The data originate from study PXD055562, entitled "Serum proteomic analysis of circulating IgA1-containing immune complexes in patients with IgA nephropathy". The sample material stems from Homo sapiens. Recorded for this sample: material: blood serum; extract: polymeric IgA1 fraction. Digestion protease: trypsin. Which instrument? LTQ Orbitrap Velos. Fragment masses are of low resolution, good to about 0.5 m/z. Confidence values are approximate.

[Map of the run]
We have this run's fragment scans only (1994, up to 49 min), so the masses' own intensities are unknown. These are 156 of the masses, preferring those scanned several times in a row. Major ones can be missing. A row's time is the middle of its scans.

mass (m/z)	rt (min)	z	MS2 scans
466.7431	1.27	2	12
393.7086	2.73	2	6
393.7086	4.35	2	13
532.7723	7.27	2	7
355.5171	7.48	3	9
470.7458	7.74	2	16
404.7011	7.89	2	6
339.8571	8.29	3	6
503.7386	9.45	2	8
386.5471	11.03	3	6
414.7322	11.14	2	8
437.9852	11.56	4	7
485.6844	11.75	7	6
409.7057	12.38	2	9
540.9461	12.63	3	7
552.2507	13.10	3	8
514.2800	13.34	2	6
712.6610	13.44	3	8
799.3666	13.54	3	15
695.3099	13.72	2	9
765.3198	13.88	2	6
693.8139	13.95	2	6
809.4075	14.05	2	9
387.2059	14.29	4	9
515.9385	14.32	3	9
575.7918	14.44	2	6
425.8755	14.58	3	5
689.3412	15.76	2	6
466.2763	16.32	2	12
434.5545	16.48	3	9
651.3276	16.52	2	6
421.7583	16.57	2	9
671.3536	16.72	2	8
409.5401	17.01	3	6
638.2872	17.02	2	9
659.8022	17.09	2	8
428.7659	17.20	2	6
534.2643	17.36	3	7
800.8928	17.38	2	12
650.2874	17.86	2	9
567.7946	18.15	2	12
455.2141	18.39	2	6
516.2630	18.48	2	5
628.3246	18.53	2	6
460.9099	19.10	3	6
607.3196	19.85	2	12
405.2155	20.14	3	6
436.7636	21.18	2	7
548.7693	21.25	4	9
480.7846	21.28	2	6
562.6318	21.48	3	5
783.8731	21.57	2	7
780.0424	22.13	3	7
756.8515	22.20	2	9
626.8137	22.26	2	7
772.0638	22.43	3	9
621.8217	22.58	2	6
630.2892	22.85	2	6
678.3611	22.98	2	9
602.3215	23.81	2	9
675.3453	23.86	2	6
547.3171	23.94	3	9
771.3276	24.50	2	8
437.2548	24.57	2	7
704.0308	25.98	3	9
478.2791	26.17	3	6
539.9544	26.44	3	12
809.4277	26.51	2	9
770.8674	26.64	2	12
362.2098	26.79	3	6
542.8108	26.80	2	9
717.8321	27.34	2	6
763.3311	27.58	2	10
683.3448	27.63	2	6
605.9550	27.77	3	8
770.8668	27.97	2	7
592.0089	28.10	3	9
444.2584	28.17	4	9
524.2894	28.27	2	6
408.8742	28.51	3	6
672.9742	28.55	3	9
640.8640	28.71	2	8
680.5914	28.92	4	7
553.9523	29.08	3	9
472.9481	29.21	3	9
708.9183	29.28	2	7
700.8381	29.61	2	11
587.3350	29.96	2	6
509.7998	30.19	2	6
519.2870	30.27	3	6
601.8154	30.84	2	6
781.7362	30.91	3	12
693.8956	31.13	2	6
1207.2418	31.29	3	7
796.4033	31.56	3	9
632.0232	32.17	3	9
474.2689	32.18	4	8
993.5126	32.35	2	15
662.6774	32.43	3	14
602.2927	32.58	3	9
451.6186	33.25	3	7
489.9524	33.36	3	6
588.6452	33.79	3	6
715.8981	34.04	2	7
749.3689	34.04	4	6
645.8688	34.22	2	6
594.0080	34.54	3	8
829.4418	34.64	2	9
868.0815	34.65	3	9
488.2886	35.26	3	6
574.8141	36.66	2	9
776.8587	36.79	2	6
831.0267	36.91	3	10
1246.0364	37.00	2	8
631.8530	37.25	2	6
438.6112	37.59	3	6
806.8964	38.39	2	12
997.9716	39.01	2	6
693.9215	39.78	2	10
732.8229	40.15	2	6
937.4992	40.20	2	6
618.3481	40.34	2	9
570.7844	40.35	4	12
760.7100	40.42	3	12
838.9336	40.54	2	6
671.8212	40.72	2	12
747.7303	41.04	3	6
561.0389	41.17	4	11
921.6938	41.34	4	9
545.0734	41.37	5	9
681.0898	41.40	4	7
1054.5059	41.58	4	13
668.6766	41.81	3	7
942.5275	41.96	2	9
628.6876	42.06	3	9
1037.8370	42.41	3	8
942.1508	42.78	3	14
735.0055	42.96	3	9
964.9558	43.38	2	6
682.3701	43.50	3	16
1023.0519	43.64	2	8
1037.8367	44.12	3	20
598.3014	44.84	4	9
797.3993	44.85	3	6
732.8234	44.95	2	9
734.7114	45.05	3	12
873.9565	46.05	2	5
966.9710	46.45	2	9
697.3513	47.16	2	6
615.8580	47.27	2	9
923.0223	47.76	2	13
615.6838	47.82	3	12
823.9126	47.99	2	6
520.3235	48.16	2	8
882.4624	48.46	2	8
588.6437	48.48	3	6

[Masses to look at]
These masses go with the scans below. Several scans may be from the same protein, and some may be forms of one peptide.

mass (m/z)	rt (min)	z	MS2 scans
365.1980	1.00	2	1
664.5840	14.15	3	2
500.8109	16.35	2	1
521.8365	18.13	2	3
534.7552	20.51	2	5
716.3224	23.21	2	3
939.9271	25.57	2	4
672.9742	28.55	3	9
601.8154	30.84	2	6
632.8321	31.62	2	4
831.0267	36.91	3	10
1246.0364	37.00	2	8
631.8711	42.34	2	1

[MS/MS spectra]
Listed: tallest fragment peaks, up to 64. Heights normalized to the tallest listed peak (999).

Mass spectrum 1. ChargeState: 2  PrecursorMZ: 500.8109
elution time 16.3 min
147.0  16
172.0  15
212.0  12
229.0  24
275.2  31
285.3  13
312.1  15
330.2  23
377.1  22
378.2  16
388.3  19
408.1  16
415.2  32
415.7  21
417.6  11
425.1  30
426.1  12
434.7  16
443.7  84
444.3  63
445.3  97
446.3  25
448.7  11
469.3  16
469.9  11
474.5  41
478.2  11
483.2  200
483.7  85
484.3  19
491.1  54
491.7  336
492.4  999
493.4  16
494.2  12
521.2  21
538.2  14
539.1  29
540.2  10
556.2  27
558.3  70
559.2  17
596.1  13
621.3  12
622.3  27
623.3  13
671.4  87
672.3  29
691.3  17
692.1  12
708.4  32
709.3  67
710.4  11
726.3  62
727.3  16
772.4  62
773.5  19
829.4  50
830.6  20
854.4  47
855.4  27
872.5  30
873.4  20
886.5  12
Ions assigned: 275.2 [y2 +KK], 445.3 [y4 +GL], 558.3 [y5 +L], 671.4 [y6 +L], 772.4 [y7 +T], 829.4 [y8 +G], 443.7 [y9++ +G], 229.0 [b3 +NGG], 330.2 [b4 +T], 556.2 [b6 +LL], 726.3 [b8 +GL], 854.4 [b9 +K], 425.1 [b5-H2O], 539.1 [b6-NH3], 708.4 [b8-H2O], 709.3 [b8-NH3], 491.7 [precursor-H2O++], 446.3 [y4 13C], 540.2 [b6-NH3 13C], 559.2 [y5 13C], 672.3 [y6 13C], 710.4 [b8-NH3 13C], 727.3 [b8 13C], 773.5 [y7 13C], 830.6 [y8 13C], 855.4 [b9 13C]
Candidates, best first:
#1 NGGTLLGLKK, 99%
Source protein: Alpha-2-macroglobulin (A2M, P01023)

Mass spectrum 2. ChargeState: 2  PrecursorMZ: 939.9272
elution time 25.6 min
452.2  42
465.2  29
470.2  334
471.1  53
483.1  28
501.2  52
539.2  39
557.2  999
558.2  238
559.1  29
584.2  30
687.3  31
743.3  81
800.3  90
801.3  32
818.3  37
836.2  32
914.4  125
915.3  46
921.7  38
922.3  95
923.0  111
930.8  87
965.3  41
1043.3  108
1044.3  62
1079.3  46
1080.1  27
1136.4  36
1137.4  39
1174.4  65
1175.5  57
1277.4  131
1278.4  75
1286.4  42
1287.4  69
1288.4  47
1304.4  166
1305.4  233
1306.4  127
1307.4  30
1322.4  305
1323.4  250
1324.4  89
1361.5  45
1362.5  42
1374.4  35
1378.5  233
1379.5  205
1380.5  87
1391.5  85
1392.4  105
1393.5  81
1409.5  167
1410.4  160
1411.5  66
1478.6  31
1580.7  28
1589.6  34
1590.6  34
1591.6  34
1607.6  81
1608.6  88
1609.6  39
Ions assigned: 470.2 [y4], 557.2 [y5 +S], 743.3 [y6 +W], 800.3 [y7 +G], 914.4 [y8 +N], 1043.3 [y9 +E], 1174.4 [y10 +M], 1277.4 [y11 +C], 1378.5 [y12 +T], 501.2 [b5], 836.2 [b8 +TCM], 965.3 [b9 +E], 1079.3 [b10 +N], 1136.4 [b11 +G], 1322.4 [b12 +W], 1409.5 [b13 +S], 1607.6 [b15 +PT], 452.2 [y4-H2O], 539.2 [y5-H2O], 1361.5 [y12-NH3], 483.1 [b5-H2O], 584.2 [b6-H2O], 687.3 [b7-H2O], 818.3 [b8-H2O], 1304.4 [b12-H2O], 1305.4 [b12-NH3], 1391.5 [b13-H2O], 1392.4 [b13-NH3], 1589.6 [b15-H2O], 1478.6 [a14], 930.8 [precursor-H2O++], 471.1 [y4 13C], 558.2 [y5 13C], 801.3 [y7 13C], 915.3 [y8 13C], 1044.3 [y9 13C], 1080.1 [b10 13C], 1175.5 [y10 13C], 1278.4 [y11 13C], 1306.4 [b12-NH3 13C], 1323.4 [b12 13C], 1362.5 [y12-NH3 13C], 1379.5 [y12 13C], 1393.5 [b13-NH3 13C], 1410.4 [b13 13C], 1608.6 [b15 13C]
Candidates, best first:
#1 AQTTVTCMENGWSPTPR, 99%
Source protein: Complement factor H (CFH, P08603)

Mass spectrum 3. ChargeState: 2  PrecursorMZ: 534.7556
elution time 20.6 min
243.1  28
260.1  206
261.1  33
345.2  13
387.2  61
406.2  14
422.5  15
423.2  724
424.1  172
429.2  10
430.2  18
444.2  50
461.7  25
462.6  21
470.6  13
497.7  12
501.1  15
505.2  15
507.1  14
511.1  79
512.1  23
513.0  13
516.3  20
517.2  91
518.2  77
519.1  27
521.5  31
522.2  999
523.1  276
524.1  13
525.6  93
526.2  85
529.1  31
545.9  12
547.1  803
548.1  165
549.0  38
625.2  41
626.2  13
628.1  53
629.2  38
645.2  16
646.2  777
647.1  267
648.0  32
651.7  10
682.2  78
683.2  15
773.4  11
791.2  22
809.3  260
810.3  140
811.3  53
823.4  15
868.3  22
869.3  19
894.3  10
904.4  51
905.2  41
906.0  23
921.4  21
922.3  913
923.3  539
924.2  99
Ions assigned: 260.1 [y2 +LQ], 423.2 [y3 +Y], 522.2 [y4 +V], 625.2 [y5 +C], 682.2 [y6 +G], 868.3 [y8 +GE], 387.2 [b4], 444.2 [b5 +G], 547.1 [b6 +C], 646.2 [b7 +V], 809.3 [b8 +Y], 922.3 [b9 +L], 243.1 [y2-NH3], 529.1 [b6-H2O], 628.1 [b7-H2O], 791.2 [b8-H2O], 904.4 [b9-H2O], 525.6 [precursor-H2O++], 424.1 [y3 13C], 523.1 [y4 13C], 548.1 [b6 13C], 626.2 [y5 13C], 647.1 [b7 13C], 683.2 [y6 13C], 810.3 [b8 13C], 923.3 [b9 13C]
Candidates, best first:
#1 VTGEGCVYLQ, 99%
Source protein: Alpha-2-macroglobulin (A2M, P01023)

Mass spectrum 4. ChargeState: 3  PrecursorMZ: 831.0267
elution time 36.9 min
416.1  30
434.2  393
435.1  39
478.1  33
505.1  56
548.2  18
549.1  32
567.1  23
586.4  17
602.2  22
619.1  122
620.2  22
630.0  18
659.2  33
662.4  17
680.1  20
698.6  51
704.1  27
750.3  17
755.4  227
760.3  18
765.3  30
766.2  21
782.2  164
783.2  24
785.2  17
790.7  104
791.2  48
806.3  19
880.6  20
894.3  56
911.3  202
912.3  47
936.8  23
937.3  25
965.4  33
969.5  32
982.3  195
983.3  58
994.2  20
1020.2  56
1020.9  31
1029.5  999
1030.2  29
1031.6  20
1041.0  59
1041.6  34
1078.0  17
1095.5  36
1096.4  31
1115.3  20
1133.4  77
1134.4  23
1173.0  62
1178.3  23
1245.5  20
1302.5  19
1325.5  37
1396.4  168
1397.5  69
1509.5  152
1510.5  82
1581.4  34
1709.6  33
Ions assigned: 434.2 [y4], 505.1 [y5 +A], 619.1 [y6 +N], 782.2 [y7 +Y], 911.3 [y8 +E], 982.3 [y9 +A], 1095.5 [y10 +I], 704.1 [b5], 1178.3 [b9], 1325.5 [b10 +F], 1396.4 [b11 +A], 698.6 [b11++], 1509.5 [b12 +I], 755.4 [b12++], 790.7 [b13++ +A], 1709.6 [b14 +E], 936.8 [b15++ +Y], 1029.5 [b17++ +NA], 1173.0 [b20++ +PCS], 416.1 [y4-H2O], 602.2 [y6-NH3], 765.3 [y7-NH3], 965.4 [y9-NH3], 435.1 [y4 13C], 620.2 [y6 13C], 783.2 [y7 13C], 912.3 [y8 13C], 983.3 [y9 13C], 1096.4 [y10 13C], 1397.5 [b11 13C], 1510.5 [b12 13C]
Candidates, best first:
#1 VYDYYETDEFAIAEYNAPCSK, 99%
Source protein: Alpha-2-macroglobulin (A2M, P01023)

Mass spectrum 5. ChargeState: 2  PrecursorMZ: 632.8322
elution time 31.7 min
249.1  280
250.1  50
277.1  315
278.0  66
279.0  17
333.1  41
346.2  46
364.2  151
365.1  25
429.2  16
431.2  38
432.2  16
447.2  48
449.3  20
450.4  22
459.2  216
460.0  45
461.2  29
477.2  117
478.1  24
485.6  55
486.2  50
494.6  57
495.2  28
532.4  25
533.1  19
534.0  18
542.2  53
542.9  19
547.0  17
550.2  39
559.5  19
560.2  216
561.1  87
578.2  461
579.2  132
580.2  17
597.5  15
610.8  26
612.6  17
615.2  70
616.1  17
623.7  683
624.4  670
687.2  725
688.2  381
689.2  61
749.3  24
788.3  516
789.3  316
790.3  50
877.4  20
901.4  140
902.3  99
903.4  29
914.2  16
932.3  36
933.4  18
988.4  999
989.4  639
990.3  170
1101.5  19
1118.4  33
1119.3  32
Ions assigned: 333.1 [y3 +GEK], 615.2 [y6 +PKG], 988.4 [y9 +PLY], 277.1 [b2 +EF], 932.3 [b8], 1118.4 [b10 +GE], 249.1 [a2], 346.2 [a3], 459.2 [a4], 623.7 [precursor-H2O++], 616.1 [y6 13C], 933.4 [b8 13C]
Candidates, best first:
#1 EFPLYPKGGEK, 85%
Source protein: UV radiation resistance-associated gene protein (UVRAG, Q9P2Y5)

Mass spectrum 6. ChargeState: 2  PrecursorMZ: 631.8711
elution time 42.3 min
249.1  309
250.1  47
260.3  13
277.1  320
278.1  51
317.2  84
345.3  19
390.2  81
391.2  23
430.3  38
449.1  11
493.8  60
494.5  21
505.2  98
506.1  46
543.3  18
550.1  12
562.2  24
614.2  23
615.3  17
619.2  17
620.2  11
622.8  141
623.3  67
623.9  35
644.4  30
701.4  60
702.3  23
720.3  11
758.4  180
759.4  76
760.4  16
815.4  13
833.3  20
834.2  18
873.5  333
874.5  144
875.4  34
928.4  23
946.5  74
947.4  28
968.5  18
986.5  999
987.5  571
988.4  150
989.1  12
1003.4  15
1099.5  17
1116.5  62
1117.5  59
Ions assigned: 543.3 [b5], 644.4 [b6 +T], 1116.5 [b10], 986.5 [b9-NH3], 622.8 [precursor-H2O++], 987.5 [b9-NH3 13C]
Candidates, best first:
#1 NVTEVTLFVLK, 95%
Source protein: Olfactory receptor 5T2 (OR5T2, Q8NGG2)

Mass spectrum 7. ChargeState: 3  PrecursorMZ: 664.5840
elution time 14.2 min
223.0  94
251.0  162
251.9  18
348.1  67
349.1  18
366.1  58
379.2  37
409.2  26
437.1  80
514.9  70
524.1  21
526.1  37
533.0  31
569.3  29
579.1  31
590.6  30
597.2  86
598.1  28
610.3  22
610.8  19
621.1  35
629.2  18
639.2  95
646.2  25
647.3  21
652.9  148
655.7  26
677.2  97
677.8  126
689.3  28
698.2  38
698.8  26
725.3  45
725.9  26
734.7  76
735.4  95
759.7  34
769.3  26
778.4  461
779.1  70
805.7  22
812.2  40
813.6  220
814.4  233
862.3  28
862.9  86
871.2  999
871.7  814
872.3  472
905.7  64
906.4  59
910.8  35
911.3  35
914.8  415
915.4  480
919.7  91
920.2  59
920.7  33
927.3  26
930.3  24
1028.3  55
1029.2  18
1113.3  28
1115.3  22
Ions assigned: 379.2 [y3 +CEK], 526.1 [y4 +F], 597.2 [y5 +A], 725.3 [y6 +Q], 812.2 [y7 +S], 927.3 [y8 +D], 1113.3 [y10 +GE], 677.2 [y12++ +CH], 734.7 [y13++ +D], 778.4 [y14++ +S], 813.6 [y15++ +A], 871.2 [y16++ +D], 914.8 [y17++ +S], 251.0 [b2 +YS], 366.1 [b3 +D], 437.1 [b4 +A], 524.1 [b5 +S], 639.2 [b6 +D], 698.2 [b13++], 348.1 [b3-H2O], 621.1 [b6-H2O], 223.0 [a2], 598.1 [y5 13C]
Candidates, best first:
#1 YSDASDCHGEDSQAFCEK, 99%
Source protein: Alpha-2-macroglobulin (A2M, P01023)

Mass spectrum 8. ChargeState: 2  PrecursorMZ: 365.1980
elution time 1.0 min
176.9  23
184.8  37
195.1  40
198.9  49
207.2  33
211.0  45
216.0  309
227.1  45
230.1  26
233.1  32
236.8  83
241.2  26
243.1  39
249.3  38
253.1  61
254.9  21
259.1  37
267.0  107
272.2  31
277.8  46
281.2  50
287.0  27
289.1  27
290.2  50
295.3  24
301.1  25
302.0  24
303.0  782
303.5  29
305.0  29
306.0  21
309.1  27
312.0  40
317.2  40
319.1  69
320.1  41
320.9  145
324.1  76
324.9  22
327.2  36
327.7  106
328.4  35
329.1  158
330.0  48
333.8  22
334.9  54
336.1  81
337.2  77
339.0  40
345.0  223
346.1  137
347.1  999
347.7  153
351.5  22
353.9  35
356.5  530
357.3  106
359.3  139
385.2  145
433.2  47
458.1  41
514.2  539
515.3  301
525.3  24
Ions assigned: 272.2 [y2 +RP], 514.2 [y4 +LE], 216.0 [b3 +SGA], 329.1 [b4 +L], 458.1 [b5 +E], 356.5 [precursor-H2O++]
Candidates, best first:
#1 SGALERP, 65%
Source protein: Uncharacterized protein C16orf90 (C16orf90, A8MZG2), if the peptide is right

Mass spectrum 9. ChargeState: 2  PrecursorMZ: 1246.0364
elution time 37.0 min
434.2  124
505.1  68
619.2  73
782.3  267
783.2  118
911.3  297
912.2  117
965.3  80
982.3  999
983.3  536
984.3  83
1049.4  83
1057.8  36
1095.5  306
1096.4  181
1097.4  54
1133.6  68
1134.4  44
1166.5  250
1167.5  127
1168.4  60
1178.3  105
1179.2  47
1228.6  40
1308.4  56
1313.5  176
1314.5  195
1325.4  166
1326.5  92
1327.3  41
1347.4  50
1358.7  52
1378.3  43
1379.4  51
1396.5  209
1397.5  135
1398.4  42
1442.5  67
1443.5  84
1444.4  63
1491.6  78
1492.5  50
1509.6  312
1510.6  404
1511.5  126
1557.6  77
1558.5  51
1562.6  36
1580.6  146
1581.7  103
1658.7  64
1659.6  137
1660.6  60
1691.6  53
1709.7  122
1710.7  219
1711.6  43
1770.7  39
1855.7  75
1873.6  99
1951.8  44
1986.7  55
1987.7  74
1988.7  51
The same neutral mass as scan 4, at another charge and at about the same time. Recurring here: scan 4's b14, y4, y5, y6, y7, y8, y9 and y10.
Ions assigned: 434.2 [y4], 505.1 [y5 +A], 619.2 [y6 +N], 782.3 [y7 +Y], 911.3 [y8 +E], 982.3 [y9 +A], 1095.5 [y10 +I], 1166.5 [y11 +A], 1313.5 [y12 +F], 1442.5 [y13 +E], 1557.6 [y14 +D], 1658.7 [y15 +T], 1049.4 [b8], 1178.3 [b9 +E], 1325.4 [b10 +F], 1396.5 [b11 +A], 1509.6 [b12 +I], 1580.6 [b13 +A], 1709.7 [b14 +E], 1986.7 [b16 +YN], 965.3 [y9-NH3], 1770.7 [y16-NH3], 1308.4 [b10-NH3], 1378.3 [b11-H2O], 1491.6 [b12-H2O], 1562.6 [b13-H2O], 1691.6 [b14-H2O], 1855.7 [b15-NH3], 783.2 [y7 13C], 912.2 [y8 13C], 983.3 [y9 13C], 1096.4 [y10 13C], 1167.5 [y11 13C], 1179.2 [b9 13C], 1326.5 [b10 13C], 1397.5 [b11 13C], 1492.5 [b12-H2O 13C], 1558.5 [y14 13C], 1581.7 [b13 13C], 1987.7 [b16 13C]
Candidates, best first:
#1 VYDYYETDEFAIAEYNAPCSK, 99%
Source protein: Alpha-2-macroglobulin (A2M, P01023)

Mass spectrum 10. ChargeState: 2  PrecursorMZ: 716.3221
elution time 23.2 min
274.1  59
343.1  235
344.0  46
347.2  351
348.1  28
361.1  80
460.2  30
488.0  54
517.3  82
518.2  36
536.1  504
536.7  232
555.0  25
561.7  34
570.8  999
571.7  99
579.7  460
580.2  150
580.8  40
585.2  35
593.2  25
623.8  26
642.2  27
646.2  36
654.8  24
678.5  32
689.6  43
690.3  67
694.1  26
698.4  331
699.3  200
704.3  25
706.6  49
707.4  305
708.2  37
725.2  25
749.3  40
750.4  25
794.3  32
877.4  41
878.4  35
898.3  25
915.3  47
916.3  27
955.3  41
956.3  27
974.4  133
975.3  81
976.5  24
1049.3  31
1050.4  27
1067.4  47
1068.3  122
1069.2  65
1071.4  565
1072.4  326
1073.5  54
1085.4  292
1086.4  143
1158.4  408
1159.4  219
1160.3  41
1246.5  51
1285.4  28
Ions assigned: 347.2 [y3 +PCK], 460.2 [y4 +L], 517.3 [y5 +G], 646.2 [y6 +E], 749.3 [y7 +C], 877.4 [y8 +Q], 974.4 [y9 +P], 1071.4 [y10 +P], 536.1 [y10++], 1158.4 [y11 +S], 579.7 [y11++], 274.1 [b2 +WS], 361.1 [b3 +S], 915.3 [b8], 1085.4 [b10 +GL], 1285.4 [b12 +PC], 570.8 [y11-H2O++], 343.1 [b3-H2O], 898.3 [b8-NH3], 955.3 [b9-NH3], 1067.4 [b10-H2O], 1068.3 [b10-NH3], 707.4 [precursor-H2O++], 518.2 [y5 13C], 750.4 [y7 13C], 916.3 [b8 13C], 975.3 [y9 13C], 1069.2 [b10-NH3 13C], 1072.4 [y10 13C], 1086.4 [b10 13C], 1159.4 [y11 13C]
Candidates, best first:
#1 WSSPPQCEGLPCK, 99%
Source protein: Complement factor H (CFH, P08603)

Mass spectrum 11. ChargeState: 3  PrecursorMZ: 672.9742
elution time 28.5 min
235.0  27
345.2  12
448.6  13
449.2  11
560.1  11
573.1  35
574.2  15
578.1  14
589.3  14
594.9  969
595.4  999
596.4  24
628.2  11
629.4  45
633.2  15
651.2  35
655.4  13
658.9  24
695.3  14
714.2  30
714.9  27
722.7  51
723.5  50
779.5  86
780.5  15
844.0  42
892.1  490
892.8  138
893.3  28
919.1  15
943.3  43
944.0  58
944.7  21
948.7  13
Ions assigned: 594.9 [y10++], 658.9 [y11++ +Q], 722.7 [y12++ +Q], 779.5 [y13++ +L], 892.1 [y15++ +PQ], 629.4 [y16+++ +C], 235.0 [b2 +MC], 573.1 [b5 +PQL], 574.2 [b5 13C]
Candidates, best first:
#1 MCPQLQQYEMHGPEGLR, 99%
Source protein: Alpha-2-macroglobulin (A2M, P01023)

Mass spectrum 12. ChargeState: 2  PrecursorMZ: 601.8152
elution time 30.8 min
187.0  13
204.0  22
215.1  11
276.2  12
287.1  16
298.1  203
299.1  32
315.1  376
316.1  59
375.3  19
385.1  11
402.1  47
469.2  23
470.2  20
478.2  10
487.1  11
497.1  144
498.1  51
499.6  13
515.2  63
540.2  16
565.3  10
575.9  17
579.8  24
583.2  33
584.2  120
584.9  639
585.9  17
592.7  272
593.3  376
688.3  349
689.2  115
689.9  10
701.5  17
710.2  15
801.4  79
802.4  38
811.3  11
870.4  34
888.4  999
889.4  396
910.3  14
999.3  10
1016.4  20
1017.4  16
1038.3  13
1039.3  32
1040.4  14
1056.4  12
Ions assigned: 478.2 [y4], 688.3 [y6 +PL], 801.4 [y7 +I], 888.4 [y8 +S], 315.1 [b2 +WQ], 402.1 [b3 +S], 515.2 [b4 +I], 870.4 [y8-H2O], 298.1 [b2-NH3], 497.1 [b4-H2O], 1039.3 [b9-NH3], 584.2 [a5], 592.7 [precursor-H2O++], 689.2 [y6 13C], 802.4 [y7 13C], 889.4 [y8 13C], 1040.4 [b9-NH3 13C]
Candidates, best first:
#1 WQSIPLCVEK, 99%
Source protein: Complement factor H (CFH, P08603)

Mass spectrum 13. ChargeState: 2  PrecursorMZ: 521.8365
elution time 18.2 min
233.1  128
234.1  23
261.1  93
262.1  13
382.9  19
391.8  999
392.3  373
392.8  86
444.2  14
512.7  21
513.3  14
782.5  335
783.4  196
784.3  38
Ions assigned: 782.5 [y7], 391.8 [y7++], 261.1 [b2 +FI], 233.1 [a2], 512.7 [precursor-H2O++], 783.4 [y7 13C]
Candidates, best first:
#1 FIPLKPTVK, 65%
Source protein: Alpha-2-macroglobulin (A2M, P01023) (or a close relative), if the peptide is right

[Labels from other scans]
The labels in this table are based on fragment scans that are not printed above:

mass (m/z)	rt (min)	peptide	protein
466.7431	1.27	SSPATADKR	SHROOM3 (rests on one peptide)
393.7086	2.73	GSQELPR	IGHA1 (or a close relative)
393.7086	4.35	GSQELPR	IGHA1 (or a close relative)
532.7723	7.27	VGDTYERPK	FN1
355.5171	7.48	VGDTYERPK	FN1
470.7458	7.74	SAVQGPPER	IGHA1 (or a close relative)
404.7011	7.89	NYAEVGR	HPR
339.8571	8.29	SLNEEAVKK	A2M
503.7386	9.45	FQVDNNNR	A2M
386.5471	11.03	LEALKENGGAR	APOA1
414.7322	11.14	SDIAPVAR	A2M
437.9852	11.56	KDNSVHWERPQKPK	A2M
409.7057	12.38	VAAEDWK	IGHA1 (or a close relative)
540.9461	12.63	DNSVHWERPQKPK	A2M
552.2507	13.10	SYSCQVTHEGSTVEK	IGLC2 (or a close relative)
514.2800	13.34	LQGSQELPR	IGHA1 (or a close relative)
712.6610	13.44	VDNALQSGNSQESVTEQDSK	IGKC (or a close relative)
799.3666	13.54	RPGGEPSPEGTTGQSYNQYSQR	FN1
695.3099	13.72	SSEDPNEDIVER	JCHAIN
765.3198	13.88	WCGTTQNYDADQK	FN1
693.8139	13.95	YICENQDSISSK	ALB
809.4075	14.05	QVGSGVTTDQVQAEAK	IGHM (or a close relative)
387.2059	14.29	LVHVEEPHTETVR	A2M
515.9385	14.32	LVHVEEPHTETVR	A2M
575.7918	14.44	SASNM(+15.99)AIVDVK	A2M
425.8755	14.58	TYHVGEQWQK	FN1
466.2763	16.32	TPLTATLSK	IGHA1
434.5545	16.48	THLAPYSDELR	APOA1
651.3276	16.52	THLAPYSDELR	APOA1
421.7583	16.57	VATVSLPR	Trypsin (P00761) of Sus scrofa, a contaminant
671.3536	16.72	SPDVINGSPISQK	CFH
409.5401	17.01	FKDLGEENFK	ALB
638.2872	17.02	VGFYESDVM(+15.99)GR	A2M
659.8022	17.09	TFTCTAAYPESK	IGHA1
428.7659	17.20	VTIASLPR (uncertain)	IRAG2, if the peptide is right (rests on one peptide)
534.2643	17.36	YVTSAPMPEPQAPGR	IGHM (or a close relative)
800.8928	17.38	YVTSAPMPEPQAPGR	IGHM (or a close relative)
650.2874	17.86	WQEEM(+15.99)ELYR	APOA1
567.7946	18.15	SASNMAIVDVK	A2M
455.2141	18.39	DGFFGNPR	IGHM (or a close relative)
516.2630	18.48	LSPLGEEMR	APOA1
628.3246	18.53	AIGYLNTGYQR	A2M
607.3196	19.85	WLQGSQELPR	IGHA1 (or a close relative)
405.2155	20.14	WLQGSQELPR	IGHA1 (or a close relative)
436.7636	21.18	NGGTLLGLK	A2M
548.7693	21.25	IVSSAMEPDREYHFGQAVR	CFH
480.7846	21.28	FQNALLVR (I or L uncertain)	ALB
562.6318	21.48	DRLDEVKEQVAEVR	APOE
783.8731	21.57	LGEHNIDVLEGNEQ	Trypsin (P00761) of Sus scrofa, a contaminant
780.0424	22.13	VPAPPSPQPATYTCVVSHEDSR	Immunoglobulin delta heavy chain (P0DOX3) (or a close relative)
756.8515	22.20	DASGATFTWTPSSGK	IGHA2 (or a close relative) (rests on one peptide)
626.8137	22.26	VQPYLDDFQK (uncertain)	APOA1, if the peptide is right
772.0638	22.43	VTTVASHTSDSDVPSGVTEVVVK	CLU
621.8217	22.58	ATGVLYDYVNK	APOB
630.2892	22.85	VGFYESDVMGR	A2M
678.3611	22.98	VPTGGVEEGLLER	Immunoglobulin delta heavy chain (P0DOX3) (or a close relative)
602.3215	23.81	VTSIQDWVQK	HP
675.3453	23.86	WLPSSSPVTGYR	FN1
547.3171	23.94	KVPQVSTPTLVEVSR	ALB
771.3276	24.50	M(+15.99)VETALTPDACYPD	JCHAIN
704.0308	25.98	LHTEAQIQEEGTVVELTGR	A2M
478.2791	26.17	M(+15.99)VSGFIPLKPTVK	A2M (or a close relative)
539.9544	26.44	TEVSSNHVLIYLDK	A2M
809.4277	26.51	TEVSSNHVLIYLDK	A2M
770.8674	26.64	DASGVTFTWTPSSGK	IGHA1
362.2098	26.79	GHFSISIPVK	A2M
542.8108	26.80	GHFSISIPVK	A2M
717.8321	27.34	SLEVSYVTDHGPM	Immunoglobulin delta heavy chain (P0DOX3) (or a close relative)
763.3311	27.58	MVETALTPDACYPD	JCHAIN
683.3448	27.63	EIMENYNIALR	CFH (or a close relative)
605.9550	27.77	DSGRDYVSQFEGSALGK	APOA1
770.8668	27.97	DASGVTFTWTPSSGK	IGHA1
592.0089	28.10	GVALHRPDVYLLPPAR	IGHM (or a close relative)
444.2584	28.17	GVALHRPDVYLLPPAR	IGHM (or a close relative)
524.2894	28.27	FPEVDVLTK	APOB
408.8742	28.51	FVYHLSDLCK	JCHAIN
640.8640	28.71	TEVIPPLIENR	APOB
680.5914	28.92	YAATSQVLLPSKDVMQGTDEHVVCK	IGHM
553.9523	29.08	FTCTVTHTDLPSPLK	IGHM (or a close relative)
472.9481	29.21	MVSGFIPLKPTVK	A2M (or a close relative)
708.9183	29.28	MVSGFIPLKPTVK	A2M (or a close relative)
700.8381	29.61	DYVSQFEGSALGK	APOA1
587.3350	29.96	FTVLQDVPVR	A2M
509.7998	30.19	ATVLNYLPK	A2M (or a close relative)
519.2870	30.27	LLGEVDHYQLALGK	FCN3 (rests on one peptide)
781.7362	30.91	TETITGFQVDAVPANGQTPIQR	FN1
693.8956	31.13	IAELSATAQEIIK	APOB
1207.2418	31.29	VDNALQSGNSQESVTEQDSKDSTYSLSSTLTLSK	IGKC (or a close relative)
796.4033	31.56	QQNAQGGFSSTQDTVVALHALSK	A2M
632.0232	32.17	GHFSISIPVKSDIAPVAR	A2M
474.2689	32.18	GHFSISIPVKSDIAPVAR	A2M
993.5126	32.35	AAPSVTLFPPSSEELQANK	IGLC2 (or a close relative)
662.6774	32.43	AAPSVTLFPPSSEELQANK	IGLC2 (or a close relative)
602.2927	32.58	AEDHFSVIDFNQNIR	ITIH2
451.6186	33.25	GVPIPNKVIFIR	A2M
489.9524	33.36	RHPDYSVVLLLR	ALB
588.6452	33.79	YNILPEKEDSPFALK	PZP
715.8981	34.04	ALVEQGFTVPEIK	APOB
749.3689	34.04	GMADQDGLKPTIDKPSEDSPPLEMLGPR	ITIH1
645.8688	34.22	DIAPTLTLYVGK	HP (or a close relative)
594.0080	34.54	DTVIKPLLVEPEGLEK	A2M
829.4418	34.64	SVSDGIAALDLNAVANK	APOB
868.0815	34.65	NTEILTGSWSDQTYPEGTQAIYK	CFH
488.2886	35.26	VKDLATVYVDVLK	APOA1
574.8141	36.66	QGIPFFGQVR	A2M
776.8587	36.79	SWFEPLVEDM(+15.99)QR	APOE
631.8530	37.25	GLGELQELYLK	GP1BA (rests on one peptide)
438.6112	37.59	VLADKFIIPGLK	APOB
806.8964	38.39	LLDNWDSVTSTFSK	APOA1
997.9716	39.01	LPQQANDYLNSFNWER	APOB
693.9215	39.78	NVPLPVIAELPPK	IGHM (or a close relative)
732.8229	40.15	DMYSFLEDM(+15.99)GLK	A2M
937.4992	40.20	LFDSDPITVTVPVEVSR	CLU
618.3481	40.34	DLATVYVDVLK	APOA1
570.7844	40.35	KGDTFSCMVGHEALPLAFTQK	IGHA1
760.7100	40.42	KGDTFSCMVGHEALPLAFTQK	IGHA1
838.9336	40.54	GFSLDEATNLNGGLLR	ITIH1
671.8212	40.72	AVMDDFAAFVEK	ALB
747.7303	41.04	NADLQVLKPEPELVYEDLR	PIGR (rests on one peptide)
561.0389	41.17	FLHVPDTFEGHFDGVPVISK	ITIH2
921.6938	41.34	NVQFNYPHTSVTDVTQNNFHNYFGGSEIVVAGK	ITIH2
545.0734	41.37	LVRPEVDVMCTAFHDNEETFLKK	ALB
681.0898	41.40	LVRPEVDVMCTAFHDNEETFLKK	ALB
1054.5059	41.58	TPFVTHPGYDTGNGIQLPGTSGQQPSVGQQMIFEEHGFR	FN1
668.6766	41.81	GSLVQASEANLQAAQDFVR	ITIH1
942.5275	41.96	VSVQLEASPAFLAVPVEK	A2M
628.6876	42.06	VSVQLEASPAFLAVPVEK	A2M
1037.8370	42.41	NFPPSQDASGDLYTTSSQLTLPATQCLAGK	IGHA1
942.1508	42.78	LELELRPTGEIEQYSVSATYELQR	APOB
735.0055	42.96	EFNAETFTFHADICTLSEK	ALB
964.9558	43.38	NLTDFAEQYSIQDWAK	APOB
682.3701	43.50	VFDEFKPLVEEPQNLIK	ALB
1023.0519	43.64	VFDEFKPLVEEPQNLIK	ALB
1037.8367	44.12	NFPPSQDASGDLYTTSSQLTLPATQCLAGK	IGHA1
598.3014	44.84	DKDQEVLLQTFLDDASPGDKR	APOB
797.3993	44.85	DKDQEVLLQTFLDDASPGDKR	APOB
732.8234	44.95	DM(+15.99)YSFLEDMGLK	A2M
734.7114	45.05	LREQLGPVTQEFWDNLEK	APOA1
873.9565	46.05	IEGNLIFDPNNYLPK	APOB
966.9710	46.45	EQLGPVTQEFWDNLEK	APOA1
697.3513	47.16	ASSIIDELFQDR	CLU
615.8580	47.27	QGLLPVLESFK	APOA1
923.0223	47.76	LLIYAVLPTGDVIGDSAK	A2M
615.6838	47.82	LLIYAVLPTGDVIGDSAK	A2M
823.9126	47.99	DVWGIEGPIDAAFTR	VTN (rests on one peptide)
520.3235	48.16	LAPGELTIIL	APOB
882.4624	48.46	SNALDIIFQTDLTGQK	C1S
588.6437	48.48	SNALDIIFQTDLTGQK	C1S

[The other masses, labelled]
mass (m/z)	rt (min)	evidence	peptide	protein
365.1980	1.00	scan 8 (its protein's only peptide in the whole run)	SGALERP (uncertain)	C16orf90, if the peptide is right (rests on one peptide)
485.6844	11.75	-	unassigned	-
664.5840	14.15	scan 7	YSDASDCHGEDSQAFCEK	A2M
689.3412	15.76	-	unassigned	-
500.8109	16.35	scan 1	NGGTLLGLKK	A2M
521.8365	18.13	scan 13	FIPLKPTVK (uncertain)	A2M (or a close relative), if the peptide is right
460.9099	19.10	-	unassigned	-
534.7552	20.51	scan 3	VTGEGCVYLQ	A2M
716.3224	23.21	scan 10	WSSPPQCEGLPCK	CFH
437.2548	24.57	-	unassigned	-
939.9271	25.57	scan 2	AQTTVTCMENGWSPTPR	CFH
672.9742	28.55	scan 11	MCPQLQQYEMHGPEGLR	A2M
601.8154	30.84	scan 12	WQSIPLCVEK	CFH
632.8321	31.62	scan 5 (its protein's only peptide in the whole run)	EFPLYPKGGEK	UVRAG (rests on one peptide)
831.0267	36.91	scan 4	VYDYYETDEFAIAEYNAPCSK	A2M
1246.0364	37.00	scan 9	VYDYYETDEFAIAEYNAPCSK	A2M
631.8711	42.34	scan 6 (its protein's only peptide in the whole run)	NVTEVTLFVLK	OR5T2 (rests on one peptide)

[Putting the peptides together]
- Scans 1, 3, 4, 7, 9 and 11: 5 peptides of Alpha-2-macroglobulin (A2M, P01023). These scans cover residues 272-289, 483-492, 688-704, 1316-1325 and 1449-1469 of its 1474 residues. Scan 13 may belong here too.
- Scans 2, 10 and 12: 3 peptides of Complement factor H (CFH, P08603). These scans cover residues 425-441, 858-867 and 920-932 of its 1231 residues.